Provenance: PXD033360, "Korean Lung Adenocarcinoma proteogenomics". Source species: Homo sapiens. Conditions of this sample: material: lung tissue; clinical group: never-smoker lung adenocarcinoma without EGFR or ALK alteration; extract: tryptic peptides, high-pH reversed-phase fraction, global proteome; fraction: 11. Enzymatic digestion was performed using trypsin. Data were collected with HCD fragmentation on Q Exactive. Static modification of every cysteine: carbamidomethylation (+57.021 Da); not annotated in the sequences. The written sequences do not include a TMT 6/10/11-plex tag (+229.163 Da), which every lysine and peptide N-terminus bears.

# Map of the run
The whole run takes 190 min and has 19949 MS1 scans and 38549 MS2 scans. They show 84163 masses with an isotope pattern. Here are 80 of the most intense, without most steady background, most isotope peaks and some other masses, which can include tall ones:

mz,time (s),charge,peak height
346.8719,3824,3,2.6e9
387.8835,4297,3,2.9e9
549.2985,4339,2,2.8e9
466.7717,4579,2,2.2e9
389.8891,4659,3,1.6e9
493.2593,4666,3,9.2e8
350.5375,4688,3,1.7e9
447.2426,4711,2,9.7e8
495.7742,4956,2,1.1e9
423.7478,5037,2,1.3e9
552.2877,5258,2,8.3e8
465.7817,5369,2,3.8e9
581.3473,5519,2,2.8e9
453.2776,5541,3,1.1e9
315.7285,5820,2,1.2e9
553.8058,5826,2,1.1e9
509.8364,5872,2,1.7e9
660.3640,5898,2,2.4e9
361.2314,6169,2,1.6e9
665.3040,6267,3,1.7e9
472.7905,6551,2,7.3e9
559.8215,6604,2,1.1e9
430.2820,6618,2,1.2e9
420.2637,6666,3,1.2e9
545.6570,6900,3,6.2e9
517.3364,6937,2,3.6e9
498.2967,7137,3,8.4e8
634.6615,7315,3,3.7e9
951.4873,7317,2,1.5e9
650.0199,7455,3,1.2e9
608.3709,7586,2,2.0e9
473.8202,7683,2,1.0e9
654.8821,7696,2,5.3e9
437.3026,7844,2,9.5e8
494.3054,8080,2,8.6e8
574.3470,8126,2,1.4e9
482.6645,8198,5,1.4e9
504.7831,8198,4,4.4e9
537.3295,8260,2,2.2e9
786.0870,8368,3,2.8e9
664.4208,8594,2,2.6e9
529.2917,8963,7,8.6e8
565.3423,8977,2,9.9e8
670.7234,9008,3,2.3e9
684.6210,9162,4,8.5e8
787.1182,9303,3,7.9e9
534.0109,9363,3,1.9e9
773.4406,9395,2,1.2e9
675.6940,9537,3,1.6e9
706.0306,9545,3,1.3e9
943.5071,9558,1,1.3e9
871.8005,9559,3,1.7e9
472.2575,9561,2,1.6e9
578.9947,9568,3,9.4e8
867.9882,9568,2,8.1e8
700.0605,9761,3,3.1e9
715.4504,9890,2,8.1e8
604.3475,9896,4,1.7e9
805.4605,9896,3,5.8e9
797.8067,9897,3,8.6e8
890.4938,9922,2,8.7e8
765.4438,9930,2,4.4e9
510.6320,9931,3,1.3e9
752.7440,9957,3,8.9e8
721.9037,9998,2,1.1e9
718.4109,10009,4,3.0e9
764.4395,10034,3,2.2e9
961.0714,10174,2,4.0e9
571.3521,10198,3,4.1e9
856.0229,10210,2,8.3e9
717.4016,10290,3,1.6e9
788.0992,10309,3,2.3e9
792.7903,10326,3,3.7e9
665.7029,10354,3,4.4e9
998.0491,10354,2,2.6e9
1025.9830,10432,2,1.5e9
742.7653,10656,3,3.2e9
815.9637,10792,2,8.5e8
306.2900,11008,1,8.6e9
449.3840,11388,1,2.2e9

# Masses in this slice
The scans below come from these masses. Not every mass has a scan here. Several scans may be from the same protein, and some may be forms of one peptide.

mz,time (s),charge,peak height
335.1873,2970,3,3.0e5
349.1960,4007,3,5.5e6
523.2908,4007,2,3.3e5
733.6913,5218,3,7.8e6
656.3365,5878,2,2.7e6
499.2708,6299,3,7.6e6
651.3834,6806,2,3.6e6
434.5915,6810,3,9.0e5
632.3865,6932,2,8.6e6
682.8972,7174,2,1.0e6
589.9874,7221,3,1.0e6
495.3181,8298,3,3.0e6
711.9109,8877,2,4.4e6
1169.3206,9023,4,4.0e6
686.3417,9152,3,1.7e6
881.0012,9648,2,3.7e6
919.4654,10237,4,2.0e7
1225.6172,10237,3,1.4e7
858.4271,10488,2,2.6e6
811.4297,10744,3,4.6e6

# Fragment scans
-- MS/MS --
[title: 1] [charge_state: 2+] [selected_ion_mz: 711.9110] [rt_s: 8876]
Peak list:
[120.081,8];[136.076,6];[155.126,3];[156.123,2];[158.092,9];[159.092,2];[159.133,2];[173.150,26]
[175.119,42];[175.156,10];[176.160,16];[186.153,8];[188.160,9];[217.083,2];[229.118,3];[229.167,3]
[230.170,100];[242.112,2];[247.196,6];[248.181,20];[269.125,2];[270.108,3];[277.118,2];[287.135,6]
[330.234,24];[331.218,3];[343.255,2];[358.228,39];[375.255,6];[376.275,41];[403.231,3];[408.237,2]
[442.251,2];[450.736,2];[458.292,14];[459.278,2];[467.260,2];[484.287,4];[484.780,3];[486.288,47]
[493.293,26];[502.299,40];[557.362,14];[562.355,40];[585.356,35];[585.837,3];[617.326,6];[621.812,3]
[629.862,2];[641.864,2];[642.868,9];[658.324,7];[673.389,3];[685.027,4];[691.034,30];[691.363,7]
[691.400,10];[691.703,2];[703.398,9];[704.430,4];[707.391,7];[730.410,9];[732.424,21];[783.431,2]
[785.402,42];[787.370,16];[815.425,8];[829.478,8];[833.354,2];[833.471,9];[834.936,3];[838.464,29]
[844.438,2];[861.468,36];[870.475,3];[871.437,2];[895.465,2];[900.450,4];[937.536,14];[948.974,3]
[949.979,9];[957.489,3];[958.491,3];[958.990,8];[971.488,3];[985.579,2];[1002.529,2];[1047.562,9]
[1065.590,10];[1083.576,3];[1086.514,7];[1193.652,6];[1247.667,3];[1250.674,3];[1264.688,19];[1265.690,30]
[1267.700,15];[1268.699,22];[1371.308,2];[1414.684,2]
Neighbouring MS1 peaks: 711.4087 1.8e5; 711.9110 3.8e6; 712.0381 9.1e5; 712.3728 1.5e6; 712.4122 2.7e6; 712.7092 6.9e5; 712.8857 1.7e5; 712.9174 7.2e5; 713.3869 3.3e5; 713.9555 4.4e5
Best hit: QQVFEWK - 99%
Ion assignments: [(376.28, "y1"), (562.36, "y2"), (691.40, "y3"), (838.46, "y4"), (937.54, "y5"), (1065.59, "y6"), (358.23, "b1"), (486.29, "b2"), (585.36, "b3"), (732.42, "b4"), (861.47, "b5"), (673.39, "y3-H2O"), (844.44, "b5-NH3"), (330.23, "a1"), (458.29, "a2"), (557.36, "a3"), (704.43, "a4"), (833.47, "a5"), (703.40, "parent-NH3^2"), (120.08, "immonium F"), (159.09, "immonium W"), (230.17, "cleaved tag")]

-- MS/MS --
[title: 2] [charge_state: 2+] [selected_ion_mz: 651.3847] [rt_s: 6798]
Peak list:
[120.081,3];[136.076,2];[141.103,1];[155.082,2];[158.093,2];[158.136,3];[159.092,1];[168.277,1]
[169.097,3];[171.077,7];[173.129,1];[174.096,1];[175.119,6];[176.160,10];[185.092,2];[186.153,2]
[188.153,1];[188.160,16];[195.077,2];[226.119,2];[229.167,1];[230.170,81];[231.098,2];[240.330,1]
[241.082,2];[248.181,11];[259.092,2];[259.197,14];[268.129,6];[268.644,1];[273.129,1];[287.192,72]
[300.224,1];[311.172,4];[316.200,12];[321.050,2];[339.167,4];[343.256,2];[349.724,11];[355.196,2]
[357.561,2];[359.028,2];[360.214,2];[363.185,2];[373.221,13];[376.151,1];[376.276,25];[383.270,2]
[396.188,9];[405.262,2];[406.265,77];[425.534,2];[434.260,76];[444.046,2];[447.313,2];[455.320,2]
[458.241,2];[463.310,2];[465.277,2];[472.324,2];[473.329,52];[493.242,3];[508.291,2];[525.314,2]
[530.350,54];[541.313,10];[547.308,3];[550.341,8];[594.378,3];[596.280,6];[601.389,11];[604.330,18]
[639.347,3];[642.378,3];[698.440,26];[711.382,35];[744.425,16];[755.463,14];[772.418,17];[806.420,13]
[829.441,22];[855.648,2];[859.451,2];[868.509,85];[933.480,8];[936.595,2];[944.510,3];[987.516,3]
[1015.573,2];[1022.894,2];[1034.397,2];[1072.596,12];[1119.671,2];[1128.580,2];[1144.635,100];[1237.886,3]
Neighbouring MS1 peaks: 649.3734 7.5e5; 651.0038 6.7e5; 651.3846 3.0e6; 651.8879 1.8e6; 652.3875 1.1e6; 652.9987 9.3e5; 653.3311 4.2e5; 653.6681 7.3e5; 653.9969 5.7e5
Best hit: GYPGPAGPK - 99%
Ion assignments: [(376.28, "y1"), (473.33, "y2"), (530.35, "y3"), (601.39, "y4"), (698.44, "y5"), (349.72, "y5^2"), (755.46, "y6"), (1015.57, "y8"), (508.29, "y8^2"), (287.19, "b1"), (547.31, "b3"), (604.33, "b4"), (772.42, "b6"), (829.44, "b7"), (455.32, "y2-H2O"), (259.20, "a1"), (744.43, "a6"), (642.38, "parent-H2O^2"), (226.12, "int GPA"), (136.08, "immonium Y"), (230.17, "cleaved tag")]

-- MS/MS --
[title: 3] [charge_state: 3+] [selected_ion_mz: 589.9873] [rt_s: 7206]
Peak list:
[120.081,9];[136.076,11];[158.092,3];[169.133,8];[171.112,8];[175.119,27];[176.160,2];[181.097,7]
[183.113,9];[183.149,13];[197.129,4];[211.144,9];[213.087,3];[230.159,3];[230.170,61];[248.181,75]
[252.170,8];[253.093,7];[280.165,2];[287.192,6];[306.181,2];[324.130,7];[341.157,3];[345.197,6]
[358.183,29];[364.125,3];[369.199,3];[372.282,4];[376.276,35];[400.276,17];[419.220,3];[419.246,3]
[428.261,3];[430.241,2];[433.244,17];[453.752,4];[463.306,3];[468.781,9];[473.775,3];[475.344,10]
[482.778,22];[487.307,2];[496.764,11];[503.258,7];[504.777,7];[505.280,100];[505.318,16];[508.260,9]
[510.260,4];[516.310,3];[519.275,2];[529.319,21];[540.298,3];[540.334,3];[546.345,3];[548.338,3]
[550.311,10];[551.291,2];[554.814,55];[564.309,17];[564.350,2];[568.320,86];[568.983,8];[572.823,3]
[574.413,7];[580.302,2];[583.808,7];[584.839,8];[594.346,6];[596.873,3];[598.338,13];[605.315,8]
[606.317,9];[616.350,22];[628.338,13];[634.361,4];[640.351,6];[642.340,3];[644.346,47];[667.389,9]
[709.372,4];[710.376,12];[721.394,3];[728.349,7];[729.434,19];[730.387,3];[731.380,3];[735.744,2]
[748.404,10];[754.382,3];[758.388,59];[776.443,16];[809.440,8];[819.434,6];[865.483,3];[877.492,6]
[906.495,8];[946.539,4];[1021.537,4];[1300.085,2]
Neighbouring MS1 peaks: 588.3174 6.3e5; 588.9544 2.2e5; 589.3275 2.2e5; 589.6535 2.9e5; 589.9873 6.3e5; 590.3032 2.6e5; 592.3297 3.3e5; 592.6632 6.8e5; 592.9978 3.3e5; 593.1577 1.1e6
Best hit: AVESLM[+15.9949]AANEEK at M+2 - 99%
Ion assignments: [(376.28, "y1"), (505.32, "y2"), (634.36, "y3"), (748.40, "y4"), (819.43, "y5"), (400.28, "b2"), (529.32, "b3"), (616.35, "b4"), (729.43, "b5"), (487.31, "y2-H2O"), (730.39, "y4-H2O"), (731.38, "y4-NH3"), (510.26, "y7-H2O^2"), (598.34, "b4-H2O"), (372.28, "a2"), (230.17, "cleaved tag")]

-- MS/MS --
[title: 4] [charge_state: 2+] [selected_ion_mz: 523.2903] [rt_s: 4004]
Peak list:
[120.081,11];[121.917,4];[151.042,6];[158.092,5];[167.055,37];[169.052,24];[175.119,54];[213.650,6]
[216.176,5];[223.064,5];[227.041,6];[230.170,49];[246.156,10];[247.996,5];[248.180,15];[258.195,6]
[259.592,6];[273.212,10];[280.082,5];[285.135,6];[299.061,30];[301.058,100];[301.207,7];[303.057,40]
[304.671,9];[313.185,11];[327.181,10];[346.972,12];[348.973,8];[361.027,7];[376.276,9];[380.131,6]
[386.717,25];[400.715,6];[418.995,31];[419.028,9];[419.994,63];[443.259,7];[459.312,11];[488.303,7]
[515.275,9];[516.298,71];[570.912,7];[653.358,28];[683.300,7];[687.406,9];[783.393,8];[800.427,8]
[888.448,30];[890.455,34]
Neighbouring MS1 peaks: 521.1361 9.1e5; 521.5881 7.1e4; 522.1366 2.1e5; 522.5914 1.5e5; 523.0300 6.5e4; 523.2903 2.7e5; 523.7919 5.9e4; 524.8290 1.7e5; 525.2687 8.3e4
Best hit: ASQHFAR - 85%; alternatively something unlisted - 15%
Ion assignments: [(175.12, "y1"), (246.16, "y2"), (301.21, "b1"), (516.30, "b3"), (653.36, "b4"), (327.18, "b4^2"), (800.43, "b5"), (400.72, "b5^2"), (158.09, "y1-NH3"), (783.39, "b5-NH3"), (273.21, "a1"), (488.30, "a3"), (120.08, "immonium F"), (230.17, "cleaved tag")]

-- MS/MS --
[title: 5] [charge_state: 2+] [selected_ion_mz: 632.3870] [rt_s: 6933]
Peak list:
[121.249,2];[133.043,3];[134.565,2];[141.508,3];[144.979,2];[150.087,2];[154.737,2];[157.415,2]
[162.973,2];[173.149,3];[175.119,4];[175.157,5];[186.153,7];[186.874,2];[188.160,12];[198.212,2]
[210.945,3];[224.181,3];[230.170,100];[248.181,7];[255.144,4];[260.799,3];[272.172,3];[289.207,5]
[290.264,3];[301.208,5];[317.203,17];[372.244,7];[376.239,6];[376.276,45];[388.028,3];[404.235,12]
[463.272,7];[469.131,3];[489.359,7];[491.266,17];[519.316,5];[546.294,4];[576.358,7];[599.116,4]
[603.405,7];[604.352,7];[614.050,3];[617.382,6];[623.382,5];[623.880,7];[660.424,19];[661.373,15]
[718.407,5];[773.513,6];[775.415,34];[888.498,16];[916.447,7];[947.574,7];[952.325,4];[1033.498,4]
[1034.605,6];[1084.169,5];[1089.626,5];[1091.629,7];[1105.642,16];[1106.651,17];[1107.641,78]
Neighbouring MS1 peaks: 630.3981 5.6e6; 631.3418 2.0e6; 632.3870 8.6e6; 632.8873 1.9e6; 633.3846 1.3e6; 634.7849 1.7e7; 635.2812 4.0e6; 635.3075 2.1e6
Best hit: SSSLGNLK - 99%
Ion assignments: [(376.28, "y1"), (489.36, "y2"), (603.41, "y3"), (660.42, "y4"), (773.51, "y5"), (947.57, "y7"), (317.20, "b1"), (404.24, "b2"), (491.27, "b3"), (604.35, "b4"), (661.37, "b5"), (775.42, "b6"), (888.50, "b7"), (289.21, "a1"), (376.24, "a2"), (463.27, "a3"), (576.36, "a4"), (623.38, "parent-H2O^2"), (623.88, "parent-NH3^2"), (230.17, "cleaved tag")]

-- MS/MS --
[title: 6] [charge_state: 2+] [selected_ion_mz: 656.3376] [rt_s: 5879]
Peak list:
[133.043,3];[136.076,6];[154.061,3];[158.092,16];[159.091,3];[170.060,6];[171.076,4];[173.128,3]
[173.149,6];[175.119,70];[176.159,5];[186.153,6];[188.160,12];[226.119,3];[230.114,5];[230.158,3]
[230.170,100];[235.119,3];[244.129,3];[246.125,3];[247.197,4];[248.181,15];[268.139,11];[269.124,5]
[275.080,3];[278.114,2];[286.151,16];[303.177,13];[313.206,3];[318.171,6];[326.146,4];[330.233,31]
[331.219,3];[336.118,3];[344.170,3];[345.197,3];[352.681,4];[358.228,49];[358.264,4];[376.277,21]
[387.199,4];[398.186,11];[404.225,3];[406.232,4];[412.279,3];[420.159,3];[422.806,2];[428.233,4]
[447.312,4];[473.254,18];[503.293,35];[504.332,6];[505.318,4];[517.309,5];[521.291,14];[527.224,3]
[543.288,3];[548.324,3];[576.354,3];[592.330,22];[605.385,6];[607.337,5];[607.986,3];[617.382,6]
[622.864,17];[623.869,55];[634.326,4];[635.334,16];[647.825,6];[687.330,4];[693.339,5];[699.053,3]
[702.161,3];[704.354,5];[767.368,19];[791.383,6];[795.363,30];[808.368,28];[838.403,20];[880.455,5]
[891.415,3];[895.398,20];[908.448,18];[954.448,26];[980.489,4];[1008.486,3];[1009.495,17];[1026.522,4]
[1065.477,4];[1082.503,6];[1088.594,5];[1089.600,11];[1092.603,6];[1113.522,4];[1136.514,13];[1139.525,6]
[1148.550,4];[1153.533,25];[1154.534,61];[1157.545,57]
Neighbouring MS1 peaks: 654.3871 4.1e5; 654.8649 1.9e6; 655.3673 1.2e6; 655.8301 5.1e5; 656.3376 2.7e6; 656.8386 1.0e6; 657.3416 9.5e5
Best hit: QYNCLTQR - 99%
Ion assignments: [(175.12, "y1"), (303.18, "y2"), (404.23, "y3"), (517.31, "y4"), (791.38, "y6"), (954.45, "y7"), (358.23, "b1"), (521.29, "b2"), (635.33, "b3"), (795.36, "b4"), (908.45, "b5"), (1009.50, "b6"), (158.09, "y1-NH3"), (286.15, "y2-NH3"), (387.20, "y3-NH3"), (891.42, "b5-NH3"), (330.23, "a1"), (607.34, "a3"), (767.37, "a4"), (880.46, "a5"), (647.83, "parent-NH3^2"), (133.04, "immonium C(cam)"), (136.08, "immonium Y"), (230.17, "cleaved tag")]

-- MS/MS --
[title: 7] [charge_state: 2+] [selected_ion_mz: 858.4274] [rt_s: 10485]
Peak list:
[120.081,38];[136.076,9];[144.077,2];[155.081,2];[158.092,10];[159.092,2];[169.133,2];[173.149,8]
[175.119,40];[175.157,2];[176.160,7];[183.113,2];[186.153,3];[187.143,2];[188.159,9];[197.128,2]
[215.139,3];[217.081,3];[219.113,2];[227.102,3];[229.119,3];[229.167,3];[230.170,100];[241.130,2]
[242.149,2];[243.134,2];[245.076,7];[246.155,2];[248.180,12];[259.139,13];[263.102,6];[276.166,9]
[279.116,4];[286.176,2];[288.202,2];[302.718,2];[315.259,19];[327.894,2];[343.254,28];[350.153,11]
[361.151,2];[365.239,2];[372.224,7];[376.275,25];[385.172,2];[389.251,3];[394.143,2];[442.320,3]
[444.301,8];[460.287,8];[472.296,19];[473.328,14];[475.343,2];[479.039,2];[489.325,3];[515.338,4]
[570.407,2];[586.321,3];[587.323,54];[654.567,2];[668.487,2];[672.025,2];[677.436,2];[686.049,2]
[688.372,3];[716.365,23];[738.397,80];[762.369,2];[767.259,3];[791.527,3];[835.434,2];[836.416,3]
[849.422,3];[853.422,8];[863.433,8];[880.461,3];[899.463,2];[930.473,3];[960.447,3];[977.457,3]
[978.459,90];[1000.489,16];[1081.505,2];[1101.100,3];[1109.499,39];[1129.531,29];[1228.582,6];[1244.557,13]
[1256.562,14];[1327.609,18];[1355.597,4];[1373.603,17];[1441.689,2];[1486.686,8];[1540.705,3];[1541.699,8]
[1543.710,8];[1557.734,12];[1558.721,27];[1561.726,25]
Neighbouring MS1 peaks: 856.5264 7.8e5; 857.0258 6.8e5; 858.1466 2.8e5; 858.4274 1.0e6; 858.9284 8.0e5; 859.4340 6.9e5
Best hit: LEDEFDMFALTR - 99%
Ion assignments: [(175.12, "y1"), (276.17, "y2"), (389.25, "y3"), (460.29, "y4"), (738.40, "y6"), (853.42, "y7"), (1000.49, "y8"), (1129.53, "y9"), (1244.56, "y10"), (1373.60, "y11"), (343.25, "b1"), (472.30, "b2"), (587.32, "b3"), (716.37, "b4"), (863.43, "b5"), (978.46, "b6"), (1109.50, "b7"), (1256.56, "b8"), (1327.61, "b9"), (158.09, "y1-NH3"), (259.14, "y2-NH3"), (372.22, "y3-NH3"), (1355.60, "y11-H2O"), (960.45, "b6-H2O"), (315.26, "a1"), (444.30, "a2"), (688.37, "a4"), (835.43, "a5"), (1081.51, "a7"), (849.42, "parent-H2O^2"), (187.14, "int LT-CO"), (197.13, "int LT-H2O"), (215.14, "int LT"), (217.08, "int ED-CO"), (219.11, "int FA"), (245.08, "int ED"), (263.10, "int FD"), (279.12, "int MF"), (286.18, "int ALT"), (350.15, "int MFA"), (394.14, "int FDM"), (120.08, "immonium F"), (230.17, "cleaved tag")]

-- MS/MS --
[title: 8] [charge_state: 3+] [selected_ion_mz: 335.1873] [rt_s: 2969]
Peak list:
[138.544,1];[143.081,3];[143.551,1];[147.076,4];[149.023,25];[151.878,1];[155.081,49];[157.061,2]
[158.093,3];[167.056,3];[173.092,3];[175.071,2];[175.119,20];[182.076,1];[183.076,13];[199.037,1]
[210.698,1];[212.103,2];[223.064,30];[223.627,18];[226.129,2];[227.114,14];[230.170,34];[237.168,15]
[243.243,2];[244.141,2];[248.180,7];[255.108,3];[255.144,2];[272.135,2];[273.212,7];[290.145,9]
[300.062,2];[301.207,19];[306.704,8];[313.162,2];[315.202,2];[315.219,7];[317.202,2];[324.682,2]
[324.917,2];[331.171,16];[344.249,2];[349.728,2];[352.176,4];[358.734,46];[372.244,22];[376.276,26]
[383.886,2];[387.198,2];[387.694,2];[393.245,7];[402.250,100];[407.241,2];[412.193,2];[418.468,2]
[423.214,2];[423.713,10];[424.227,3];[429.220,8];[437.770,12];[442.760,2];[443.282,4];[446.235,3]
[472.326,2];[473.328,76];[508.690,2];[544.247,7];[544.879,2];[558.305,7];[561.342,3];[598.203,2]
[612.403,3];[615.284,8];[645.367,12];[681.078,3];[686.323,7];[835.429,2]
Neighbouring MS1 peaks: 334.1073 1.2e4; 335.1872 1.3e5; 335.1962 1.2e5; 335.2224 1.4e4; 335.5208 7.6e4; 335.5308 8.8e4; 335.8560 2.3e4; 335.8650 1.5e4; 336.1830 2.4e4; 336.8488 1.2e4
Best hit: AAADRDR - 98%
Ion assignments: [(175.12, "y1"), (290.15, "y2"), (223.63, "y3^2"), (352.18, "y6^2"), (301.21, "b1"), (372.24, "b2"), (443.28, "b3"), (558.31, "b4"), (158.09, "y1-NH3"), (272.14, "y2-H2O"), (429.22, "y3-NH3"), (544.25, "y4-NH3"), (615.28, "y5-NH3"), (686.32, "y6-NH3"), (273.21, "a1"), (344.25, "a2"), (230.17, "cleaved tag")]

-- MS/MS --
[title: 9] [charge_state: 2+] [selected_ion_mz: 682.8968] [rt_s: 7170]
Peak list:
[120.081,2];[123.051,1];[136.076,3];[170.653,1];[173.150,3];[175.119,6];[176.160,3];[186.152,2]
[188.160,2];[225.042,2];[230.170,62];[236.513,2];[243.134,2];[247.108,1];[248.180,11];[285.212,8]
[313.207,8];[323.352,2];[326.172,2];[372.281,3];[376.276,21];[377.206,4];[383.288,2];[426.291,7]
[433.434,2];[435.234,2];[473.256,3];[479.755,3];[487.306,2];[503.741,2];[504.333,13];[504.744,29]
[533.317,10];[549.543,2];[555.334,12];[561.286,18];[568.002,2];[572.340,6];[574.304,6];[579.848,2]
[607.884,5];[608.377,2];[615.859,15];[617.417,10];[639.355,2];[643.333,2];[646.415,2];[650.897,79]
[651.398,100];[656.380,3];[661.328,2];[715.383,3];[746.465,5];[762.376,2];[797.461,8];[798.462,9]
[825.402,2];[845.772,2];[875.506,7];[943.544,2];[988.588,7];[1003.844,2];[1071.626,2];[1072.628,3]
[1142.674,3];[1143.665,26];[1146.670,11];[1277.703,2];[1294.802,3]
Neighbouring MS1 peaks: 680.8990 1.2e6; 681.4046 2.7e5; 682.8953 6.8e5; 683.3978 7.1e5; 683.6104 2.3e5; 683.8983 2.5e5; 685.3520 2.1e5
Best hit: M[+15.9949]LEEIQK - 45%; alternatively M[+15.9949]IEELQK - 45%
Leucine and isoleucine cannot be told apart here.
Ion assignments under the best match: [(376.28, "y1"), (504.33, "y2"), (617.42, "y3"), (746.47, "y4"), (875.51, "y5"), (988.59, "y6"), (377.21, "b1"), (487.31, "y2-NH3"), (426.29, "b2-CH4SO"), (555.33, "b3-CH4SO"), (797.46, "b5-CH4SO"), (650.90, "parent-CH4SO^2"), (230.17, "cleaved tag"), (651.40, "parent-CH4SO^2+i"), (798.46, "b5-CH4SO+i")]

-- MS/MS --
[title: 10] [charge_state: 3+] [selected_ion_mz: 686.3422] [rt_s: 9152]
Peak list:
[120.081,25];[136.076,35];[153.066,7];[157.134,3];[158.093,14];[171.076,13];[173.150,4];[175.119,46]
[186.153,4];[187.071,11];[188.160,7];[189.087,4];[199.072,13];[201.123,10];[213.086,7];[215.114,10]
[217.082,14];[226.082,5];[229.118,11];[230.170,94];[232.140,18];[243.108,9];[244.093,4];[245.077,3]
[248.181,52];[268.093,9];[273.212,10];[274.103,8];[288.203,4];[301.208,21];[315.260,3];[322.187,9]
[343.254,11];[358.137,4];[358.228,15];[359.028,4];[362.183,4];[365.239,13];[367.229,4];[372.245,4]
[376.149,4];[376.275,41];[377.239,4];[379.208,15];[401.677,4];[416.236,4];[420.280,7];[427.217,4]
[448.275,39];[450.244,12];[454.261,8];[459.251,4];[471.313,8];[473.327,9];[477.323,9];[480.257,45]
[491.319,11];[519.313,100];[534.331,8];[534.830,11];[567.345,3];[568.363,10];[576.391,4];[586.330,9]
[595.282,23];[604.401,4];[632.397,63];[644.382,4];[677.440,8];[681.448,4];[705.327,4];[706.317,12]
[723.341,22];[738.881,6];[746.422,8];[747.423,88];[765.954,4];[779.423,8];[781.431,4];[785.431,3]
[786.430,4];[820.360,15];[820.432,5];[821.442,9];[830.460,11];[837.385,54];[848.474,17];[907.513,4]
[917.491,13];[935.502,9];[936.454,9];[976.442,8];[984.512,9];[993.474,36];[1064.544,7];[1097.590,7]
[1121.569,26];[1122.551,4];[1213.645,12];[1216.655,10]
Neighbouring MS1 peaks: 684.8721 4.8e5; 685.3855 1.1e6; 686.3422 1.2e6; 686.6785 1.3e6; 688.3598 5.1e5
Best hit: AFALDTSEGVNQDTFGR - 99%
Ion assignments: [(175.12, "y1"), (232.14, "y2"), (379.21, "y3"), (480.26, "y4"), (595.28, "y5"), (723.34, "y6"), (837.39, "y7"), (936.45, "y8"), (993.47, "y9"), (301.21, "b1"), (448.28, "b2"), (519.31, "b3"), (632.40, "b4"), (747.42, "b5"), (848.47, "b6"), (935.50, "b7"), (1064.54, "b8"), (1121.57, "b9"), (158.09, "y1-NH3"), (215.11, "y2-NH3"), (362.18, "y3-NH3"), (705.33, "y6-H2O"), (706.32, "y6-NH3"), (820.36, "y7-NH3"), (976.44, "y9-NH3"), (830.46, "b6-H2O"), (917.49, "b7-H2O"), (273.21, "a1"), (420.28, "a2"), (491.32, "a3"), (604.40, "a4"), (907.51, "a7"), (171.08, "int TS-H2O"), (187.07, "int EG"), (189.09, "int TS"), (199.07, "int DT-H2O"), (201.12, "int LD-CO"), (217.08, "int DT"), (229.12, "int LD"), (243.11, "int NQ"), (244.09, "int QD"), (274.10, "int SEG"), (358.14, "int NQD"), (120.08, "immonium F"), (230.17, "cleaved tag")]

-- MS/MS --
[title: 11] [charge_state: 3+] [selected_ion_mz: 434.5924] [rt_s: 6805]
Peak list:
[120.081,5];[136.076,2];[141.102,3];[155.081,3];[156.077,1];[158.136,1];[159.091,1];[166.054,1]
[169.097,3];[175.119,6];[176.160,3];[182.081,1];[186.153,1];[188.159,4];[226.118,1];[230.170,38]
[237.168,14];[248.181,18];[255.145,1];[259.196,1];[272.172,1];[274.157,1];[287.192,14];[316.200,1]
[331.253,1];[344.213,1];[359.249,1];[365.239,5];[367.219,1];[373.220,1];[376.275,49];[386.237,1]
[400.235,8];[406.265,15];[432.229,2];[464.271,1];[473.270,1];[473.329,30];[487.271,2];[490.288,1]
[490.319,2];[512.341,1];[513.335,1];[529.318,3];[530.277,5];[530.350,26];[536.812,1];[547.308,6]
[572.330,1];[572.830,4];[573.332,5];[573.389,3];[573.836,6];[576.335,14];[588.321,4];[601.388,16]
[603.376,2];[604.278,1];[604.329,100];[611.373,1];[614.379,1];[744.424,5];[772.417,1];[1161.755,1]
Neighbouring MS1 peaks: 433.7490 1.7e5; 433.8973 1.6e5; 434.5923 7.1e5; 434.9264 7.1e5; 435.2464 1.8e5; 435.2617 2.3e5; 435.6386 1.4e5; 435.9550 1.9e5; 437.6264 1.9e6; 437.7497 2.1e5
The same neutral mass as scan 2, at another charge and at about the same time. Recurring here: that scan's b1, b3, b4, b6, y1, y2, y3 and y4.
Best hit: GYPGPAGPK - 99%
Ion assignments: [(376.28, "y1"), (473.33, "y2"), (237.17, "y2^2"), (530.35, "y3"), (601.39, "y4"), (287.19, "b1"), (547.31, "b3"), (604.33, "b4"), (772.42, "b6"), (359.25, "y1-NH3"), (512.34, "y3-H2O"), (259.20, "a1"), (576.34, "a4"), (744.42, "a6"), (141.10, "int PA-CO"), (155.08, "int PG"), (169.10, "int PA"), (226.12, "int GPA"), (136.08, "immonium Y"), (230.17, "cleaved tag")]

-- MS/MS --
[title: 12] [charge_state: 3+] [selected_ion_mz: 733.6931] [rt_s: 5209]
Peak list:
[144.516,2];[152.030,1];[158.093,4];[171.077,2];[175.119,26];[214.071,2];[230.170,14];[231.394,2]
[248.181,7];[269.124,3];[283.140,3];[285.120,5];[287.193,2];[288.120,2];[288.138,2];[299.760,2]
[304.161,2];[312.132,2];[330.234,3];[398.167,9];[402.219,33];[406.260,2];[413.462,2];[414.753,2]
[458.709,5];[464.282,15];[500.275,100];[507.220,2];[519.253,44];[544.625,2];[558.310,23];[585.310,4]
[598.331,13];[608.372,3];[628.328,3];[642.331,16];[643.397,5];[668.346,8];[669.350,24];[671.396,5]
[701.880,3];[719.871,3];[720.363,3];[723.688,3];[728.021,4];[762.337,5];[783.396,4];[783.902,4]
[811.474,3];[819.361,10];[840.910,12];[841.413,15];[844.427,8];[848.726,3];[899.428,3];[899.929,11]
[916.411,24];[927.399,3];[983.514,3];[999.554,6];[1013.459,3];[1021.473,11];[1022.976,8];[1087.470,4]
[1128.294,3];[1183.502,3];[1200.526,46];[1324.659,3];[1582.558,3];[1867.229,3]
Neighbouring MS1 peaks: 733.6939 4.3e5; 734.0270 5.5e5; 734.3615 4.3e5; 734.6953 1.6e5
Best hit: GDVGIRGDP[+15.9949]GNPGQDSQER - 90%
Ion assignments: [(175.12, "y1"), (304.16, "y2"), (519.25, "y4"), (762.34, "y6"), (819.36, "y7"), (916.41, "y8"), (458.71, "y8^2"), (1087.47, "y10"), (1200.53, "y11"), (899.43, "y17^2"), (287.19, "b1"), (402.22, "b2"), (558.31, "b4"), (671.40, "b5"), (999.55, "b8"), (500.28, "b8^2"), (585.31, "b10^2"), (642.33, "b11^2"), (783.40, "b14^2"), (840.91, "b15^2"), (158.09, "y1-NH3"), (507.22, "y9-NH3^2"), (1183.50, "y11-NH3"), (643.40, "a5"), (728.02, "parent-NH3^3"), (171.08, "int P[+15.9949]G"), (269.12, "int GNP"), (283.14, "int PGQ"), (285.12, "int P[+15.9949]GN"), (398.17, "int PGQD"), (230.17, "cleaved tag"), (783.90, "b14^2+i"), (841.41, "b15^2+i")]

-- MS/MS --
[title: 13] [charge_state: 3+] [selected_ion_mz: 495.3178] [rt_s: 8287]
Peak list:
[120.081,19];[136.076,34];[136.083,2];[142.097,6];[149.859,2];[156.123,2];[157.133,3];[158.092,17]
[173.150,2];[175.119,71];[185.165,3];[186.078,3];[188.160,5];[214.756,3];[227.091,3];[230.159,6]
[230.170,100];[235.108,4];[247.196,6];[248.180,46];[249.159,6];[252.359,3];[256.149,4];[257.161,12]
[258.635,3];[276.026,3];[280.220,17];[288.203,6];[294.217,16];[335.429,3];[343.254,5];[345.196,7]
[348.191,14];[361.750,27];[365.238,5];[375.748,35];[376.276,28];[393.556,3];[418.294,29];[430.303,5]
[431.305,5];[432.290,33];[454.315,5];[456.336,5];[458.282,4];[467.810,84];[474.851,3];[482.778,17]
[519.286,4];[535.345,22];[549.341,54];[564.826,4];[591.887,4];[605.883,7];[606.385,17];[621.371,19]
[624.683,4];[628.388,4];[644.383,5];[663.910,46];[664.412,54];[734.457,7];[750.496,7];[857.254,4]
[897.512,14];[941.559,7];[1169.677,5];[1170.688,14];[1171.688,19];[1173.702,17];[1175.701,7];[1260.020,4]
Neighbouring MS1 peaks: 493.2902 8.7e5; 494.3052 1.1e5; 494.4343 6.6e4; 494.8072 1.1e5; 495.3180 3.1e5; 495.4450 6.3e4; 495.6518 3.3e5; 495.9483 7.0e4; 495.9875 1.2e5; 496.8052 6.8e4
Best hit: KYIAYLVR - 99%
Ion assignments: [(175.12, "y1"), (621.37, "y5"), (734.46, "y6"), (897.51, "y7"), (294.22, "b1^2"), (750.50, "b2"), (375.75, "b2^2"), (432.29, "b3^2"), (467.81, "b4^2"), (549.34, "b5^2"), (605.88, "b6^2"), (158.09, "y1-NH3"), (257.16, "y2-NH3"), (348.19, "int YIA"), (136.08, "immonium Y"), (230.17, "cleaved tag")]

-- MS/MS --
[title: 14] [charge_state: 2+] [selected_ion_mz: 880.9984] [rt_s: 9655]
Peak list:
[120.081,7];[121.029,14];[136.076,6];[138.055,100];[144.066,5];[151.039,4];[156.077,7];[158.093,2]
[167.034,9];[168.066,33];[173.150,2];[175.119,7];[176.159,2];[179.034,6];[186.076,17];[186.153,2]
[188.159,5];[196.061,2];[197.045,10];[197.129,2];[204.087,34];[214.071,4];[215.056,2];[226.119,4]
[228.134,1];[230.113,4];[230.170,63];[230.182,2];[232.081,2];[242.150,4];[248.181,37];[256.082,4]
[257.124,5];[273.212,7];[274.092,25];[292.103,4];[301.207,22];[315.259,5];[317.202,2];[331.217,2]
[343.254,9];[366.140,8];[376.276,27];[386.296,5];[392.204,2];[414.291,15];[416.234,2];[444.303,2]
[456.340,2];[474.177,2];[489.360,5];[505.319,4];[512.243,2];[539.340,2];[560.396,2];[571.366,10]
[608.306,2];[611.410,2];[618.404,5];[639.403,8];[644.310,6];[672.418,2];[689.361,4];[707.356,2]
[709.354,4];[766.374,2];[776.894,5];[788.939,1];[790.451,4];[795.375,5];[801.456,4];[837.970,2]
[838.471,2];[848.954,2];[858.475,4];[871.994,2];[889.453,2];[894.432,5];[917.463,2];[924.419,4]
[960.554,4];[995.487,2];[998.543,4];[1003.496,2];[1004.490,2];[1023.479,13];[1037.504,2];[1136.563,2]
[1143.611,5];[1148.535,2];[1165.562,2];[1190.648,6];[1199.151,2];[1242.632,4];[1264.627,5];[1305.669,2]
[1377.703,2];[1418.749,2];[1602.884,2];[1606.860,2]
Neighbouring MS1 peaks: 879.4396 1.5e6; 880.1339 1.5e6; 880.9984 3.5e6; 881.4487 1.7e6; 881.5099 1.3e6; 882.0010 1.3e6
Best hit: LLDTEGLGDIEK - 90%
Ion assignments: [(376.28, "y1"), (505.32, "y2"), (618.40, "y3"), (790.45, "y5"), (960.55, "y7"), (1190.65, "y9"), (1305.67, "y10"), (1418.75, "y11"), (343.25, "b1"), (456.34, "b2"), (571.37, "b3"), (672.42, "b4"), (801.46, "b5"), (858.48, "b6"), (1143.61, "b9"), (315.26, "a1"), (871.99, "parent-H2O^2"), (230.17, "cleaved tag")]

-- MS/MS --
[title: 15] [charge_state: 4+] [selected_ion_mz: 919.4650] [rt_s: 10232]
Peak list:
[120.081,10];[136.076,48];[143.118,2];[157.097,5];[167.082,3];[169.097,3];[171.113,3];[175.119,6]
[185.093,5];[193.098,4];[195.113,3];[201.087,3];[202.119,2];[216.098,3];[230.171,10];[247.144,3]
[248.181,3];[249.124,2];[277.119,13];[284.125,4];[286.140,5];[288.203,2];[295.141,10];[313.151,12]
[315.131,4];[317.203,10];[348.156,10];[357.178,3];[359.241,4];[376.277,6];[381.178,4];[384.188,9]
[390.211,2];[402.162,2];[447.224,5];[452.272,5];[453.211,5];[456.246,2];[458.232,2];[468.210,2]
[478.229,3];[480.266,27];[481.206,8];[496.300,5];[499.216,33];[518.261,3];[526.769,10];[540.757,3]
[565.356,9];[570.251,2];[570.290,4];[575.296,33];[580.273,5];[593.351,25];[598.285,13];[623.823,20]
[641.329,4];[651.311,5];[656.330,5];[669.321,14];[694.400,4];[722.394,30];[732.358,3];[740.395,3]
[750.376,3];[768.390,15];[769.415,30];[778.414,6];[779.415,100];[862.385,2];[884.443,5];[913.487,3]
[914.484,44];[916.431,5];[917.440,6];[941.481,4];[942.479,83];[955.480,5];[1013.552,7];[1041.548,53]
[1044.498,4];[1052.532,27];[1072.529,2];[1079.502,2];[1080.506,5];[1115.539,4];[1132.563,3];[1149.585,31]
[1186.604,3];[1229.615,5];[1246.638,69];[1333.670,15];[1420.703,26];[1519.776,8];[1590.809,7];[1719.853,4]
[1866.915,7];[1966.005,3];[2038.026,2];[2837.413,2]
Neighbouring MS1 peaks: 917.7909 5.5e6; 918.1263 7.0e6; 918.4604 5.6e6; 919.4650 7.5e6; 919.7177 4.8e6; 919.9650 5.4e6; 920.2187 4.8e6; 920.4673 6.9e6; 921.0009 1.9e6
Best hit: SYIEGYVPSQADVAVFEAVSSPPPADLCHALR - 99%
Ion assignments: [(175.12, "y1"), (288.20, "y2"), (359.24, "y3"), (496.30, "y4"), (656.33, "y5"), (769.42, "y6"), (884.44, "y7"), (955.48, "y8"), (1052.53, "y9"), (526.77, "y9^2"), (1149.59, "y10"), (575.30, "y10^2"), (1246.64, "y11"), (623.82, "y11^2"), (1333.67, "y12"), (1420.70, "y13"), (1519.78, "y14"), (1590.81, "y15"), (1719.85, "y16"), (1866.92, "y17"), (1966.01, "y18"), (317.20, "b1"), (480.27, "b2"), (593.35, "b3"), (722.39, "b4"), (779.42, "b5"), (942.48, "b6"), (1041.55, "b7"), (518.26, "y9-NH3^2"), (1132.56, "y10-NH3"), (1229.62, "y11-NH3"), (452.27, "a2"), (565.36, "a3"), (694.40, "a4"), (914.48, "a6"), (1013.55, "a7"), (143.12, "int VA-CO"), (157.10, "int PS-CO"), (167.08, "int PS-H2O"), (169.10, "int PA"), (171.11, "int VA"), (185.09, "int PS"), (195.11, "int PP"), (201.09, "int EA"), (216.10, "int SQ"), (247.14, "int VF"), (249.12, "int FE-CO"), (277.12, "int FE"), (284.13, "int PAD"), (286.14, "int ADV"), (295.14, "int PSQ-H2O"), (313.15, "int PSQ"), (315.13, "int QAD"), (348.16, "int FEA"), (357.18, "int ADVA"), (381.18, "int PPAD"), (384.19, "int PSQA"), (402.16, "int SQAD"), (447.22, "int YVPS"), (478.23, "int PPPAD"), (499.22, "int PSQAD"), (598.29, "int PSQADV"), (120.08, "immonium F"), (136.08, "immonium Y"), (230.17, "cleaved tag")]

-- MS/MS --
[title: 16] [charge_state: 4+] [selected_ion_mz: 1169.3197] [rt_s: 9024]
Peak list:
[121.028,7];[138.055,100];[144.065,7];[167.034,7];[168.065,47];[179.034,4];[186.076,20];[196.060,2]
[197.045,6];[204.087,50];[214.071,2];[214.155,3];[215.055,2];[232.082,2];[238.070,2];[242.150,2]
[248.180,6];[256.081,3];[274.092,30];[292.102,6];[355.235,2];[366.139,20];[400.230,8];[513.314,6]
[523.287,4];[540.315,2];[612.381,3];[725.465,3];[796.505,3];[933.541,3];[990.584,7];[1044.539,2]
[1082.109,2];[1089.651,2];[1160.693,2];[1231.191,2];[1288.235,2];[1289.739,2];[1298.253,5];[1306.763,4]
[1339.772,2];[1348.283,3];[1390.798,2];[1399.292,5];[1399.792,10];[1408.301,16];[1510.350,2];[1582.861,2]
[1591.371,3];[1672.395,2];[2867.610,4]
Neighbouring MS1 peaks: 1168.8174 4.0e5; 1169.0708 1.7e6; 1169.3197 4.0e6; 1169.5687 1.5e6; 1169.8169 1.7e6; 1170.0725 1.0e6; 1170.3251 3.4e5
Best hit: QLINALQINNTAVGHALVLPAGR, glycosylated (about 2061 Da of glycan, composition uncertain), taking the precursor as the M+1 isotope peak - 90%
Ion assignments: [(400.23, "y4"), (513.31, "y5"), (612.38, "y6"), (725.47, "y7"), (796.51, "y8"), (990.58, "y10"), (1089.65, "y11"), (1160.69, "y12"), (138.06, "HexNAc fragment"), (144.07, "HexNAc fragment"), (168.07, "HexNAc-2H2O"), (186.08, "HexNAc-H2O"), (204.09, "HexNAc"), (366.14, "HexHexNAc"), (1306.76, "Y0^2"), (1408.30, "Y1^2"), (1582.86, "Y2+Fuc^2"), (214.16, "int LQ-CO"), (242.15, "int LQ"), (355.24, "int LQI")]

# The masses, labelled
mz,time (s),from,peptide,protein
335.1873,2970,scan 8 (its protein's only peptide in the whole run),AAADRDR,COQ8A (rests on one peptide)
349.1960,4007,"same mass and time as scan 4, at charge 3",ASQHFAR,COL6A3
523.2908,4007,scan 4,ASQHFAR,COL6A3
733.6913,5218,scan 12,GDVGIRGDP[+15.9949]GNPGQDSQER,COL6A3
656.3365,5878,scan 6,QYNCLTQR,UTP11
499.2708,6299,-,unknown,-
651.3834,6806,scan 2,GYPGPAGPK,COL6A3
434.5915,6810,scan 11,GYPGPAGPK,COL6A3
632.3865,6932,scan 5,SSSLGNLK,PPFIBP1
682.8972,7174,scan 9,M[+15.9949]LEEIQK (I or L uncertain),GBP2 (or a close relative)
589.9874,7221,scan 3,AVESLM[+15.9949]AANEEK at M+2,PPFIBP1
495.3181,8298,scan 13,KYIAYLVR,COL6A3
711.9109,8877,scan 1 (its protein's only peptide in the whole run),QQVFEWK,IDUA (rests on one peptide)
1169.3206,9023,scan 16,"QLINALQINNTAVGHALVLPAGR carrying about 2061 Da of N-glycan of unsettled composition, taking the precursor as the M+1 isotope peak",COL6A3
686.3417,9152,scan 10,AFALDTSEGVNQDTFGR,COL6A3
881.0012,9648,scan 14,LLDTEGLGDIEK,GBP2
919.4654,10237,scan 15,SYIEGYVPSQADVAVFEAVSSPPPADLCHALR,EEF1B2
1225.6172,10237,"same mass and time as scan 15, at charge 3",SYIEGYVPSQADVAVFEAVSSPPPADLCHALR,EEF1B2
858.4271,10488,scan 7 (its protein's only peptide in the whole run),LEDEFDMFALTR,TOM1 (rests on one peptide)
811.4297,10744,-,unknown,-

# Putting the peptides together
- Scans 2, 4, 10, 11, 12, 13 and 16: 6 peptides of Collagen alpha-3(VI) chain (COL6A3, P12111). These scans cover residues 2149-2167, 2359-2367, 2404-2420, 2550-2572, 2640-2647 and 2657-2663 of its 3177 residues.
- Scans 3 and 5: 2 peptides of Liprin-beta-1 (PPFIBP1, Q86W92). These scans cover residues 311-322 and 464-471 of its 1011 residues.
- Scans 9 and 14: 2 peptides of Guanylate-binding protein 2 (GBP2, P32456). These scans cover residues 95-106 and 503-509 of its 591 residues. 1 of the peptides could also come from a close relative.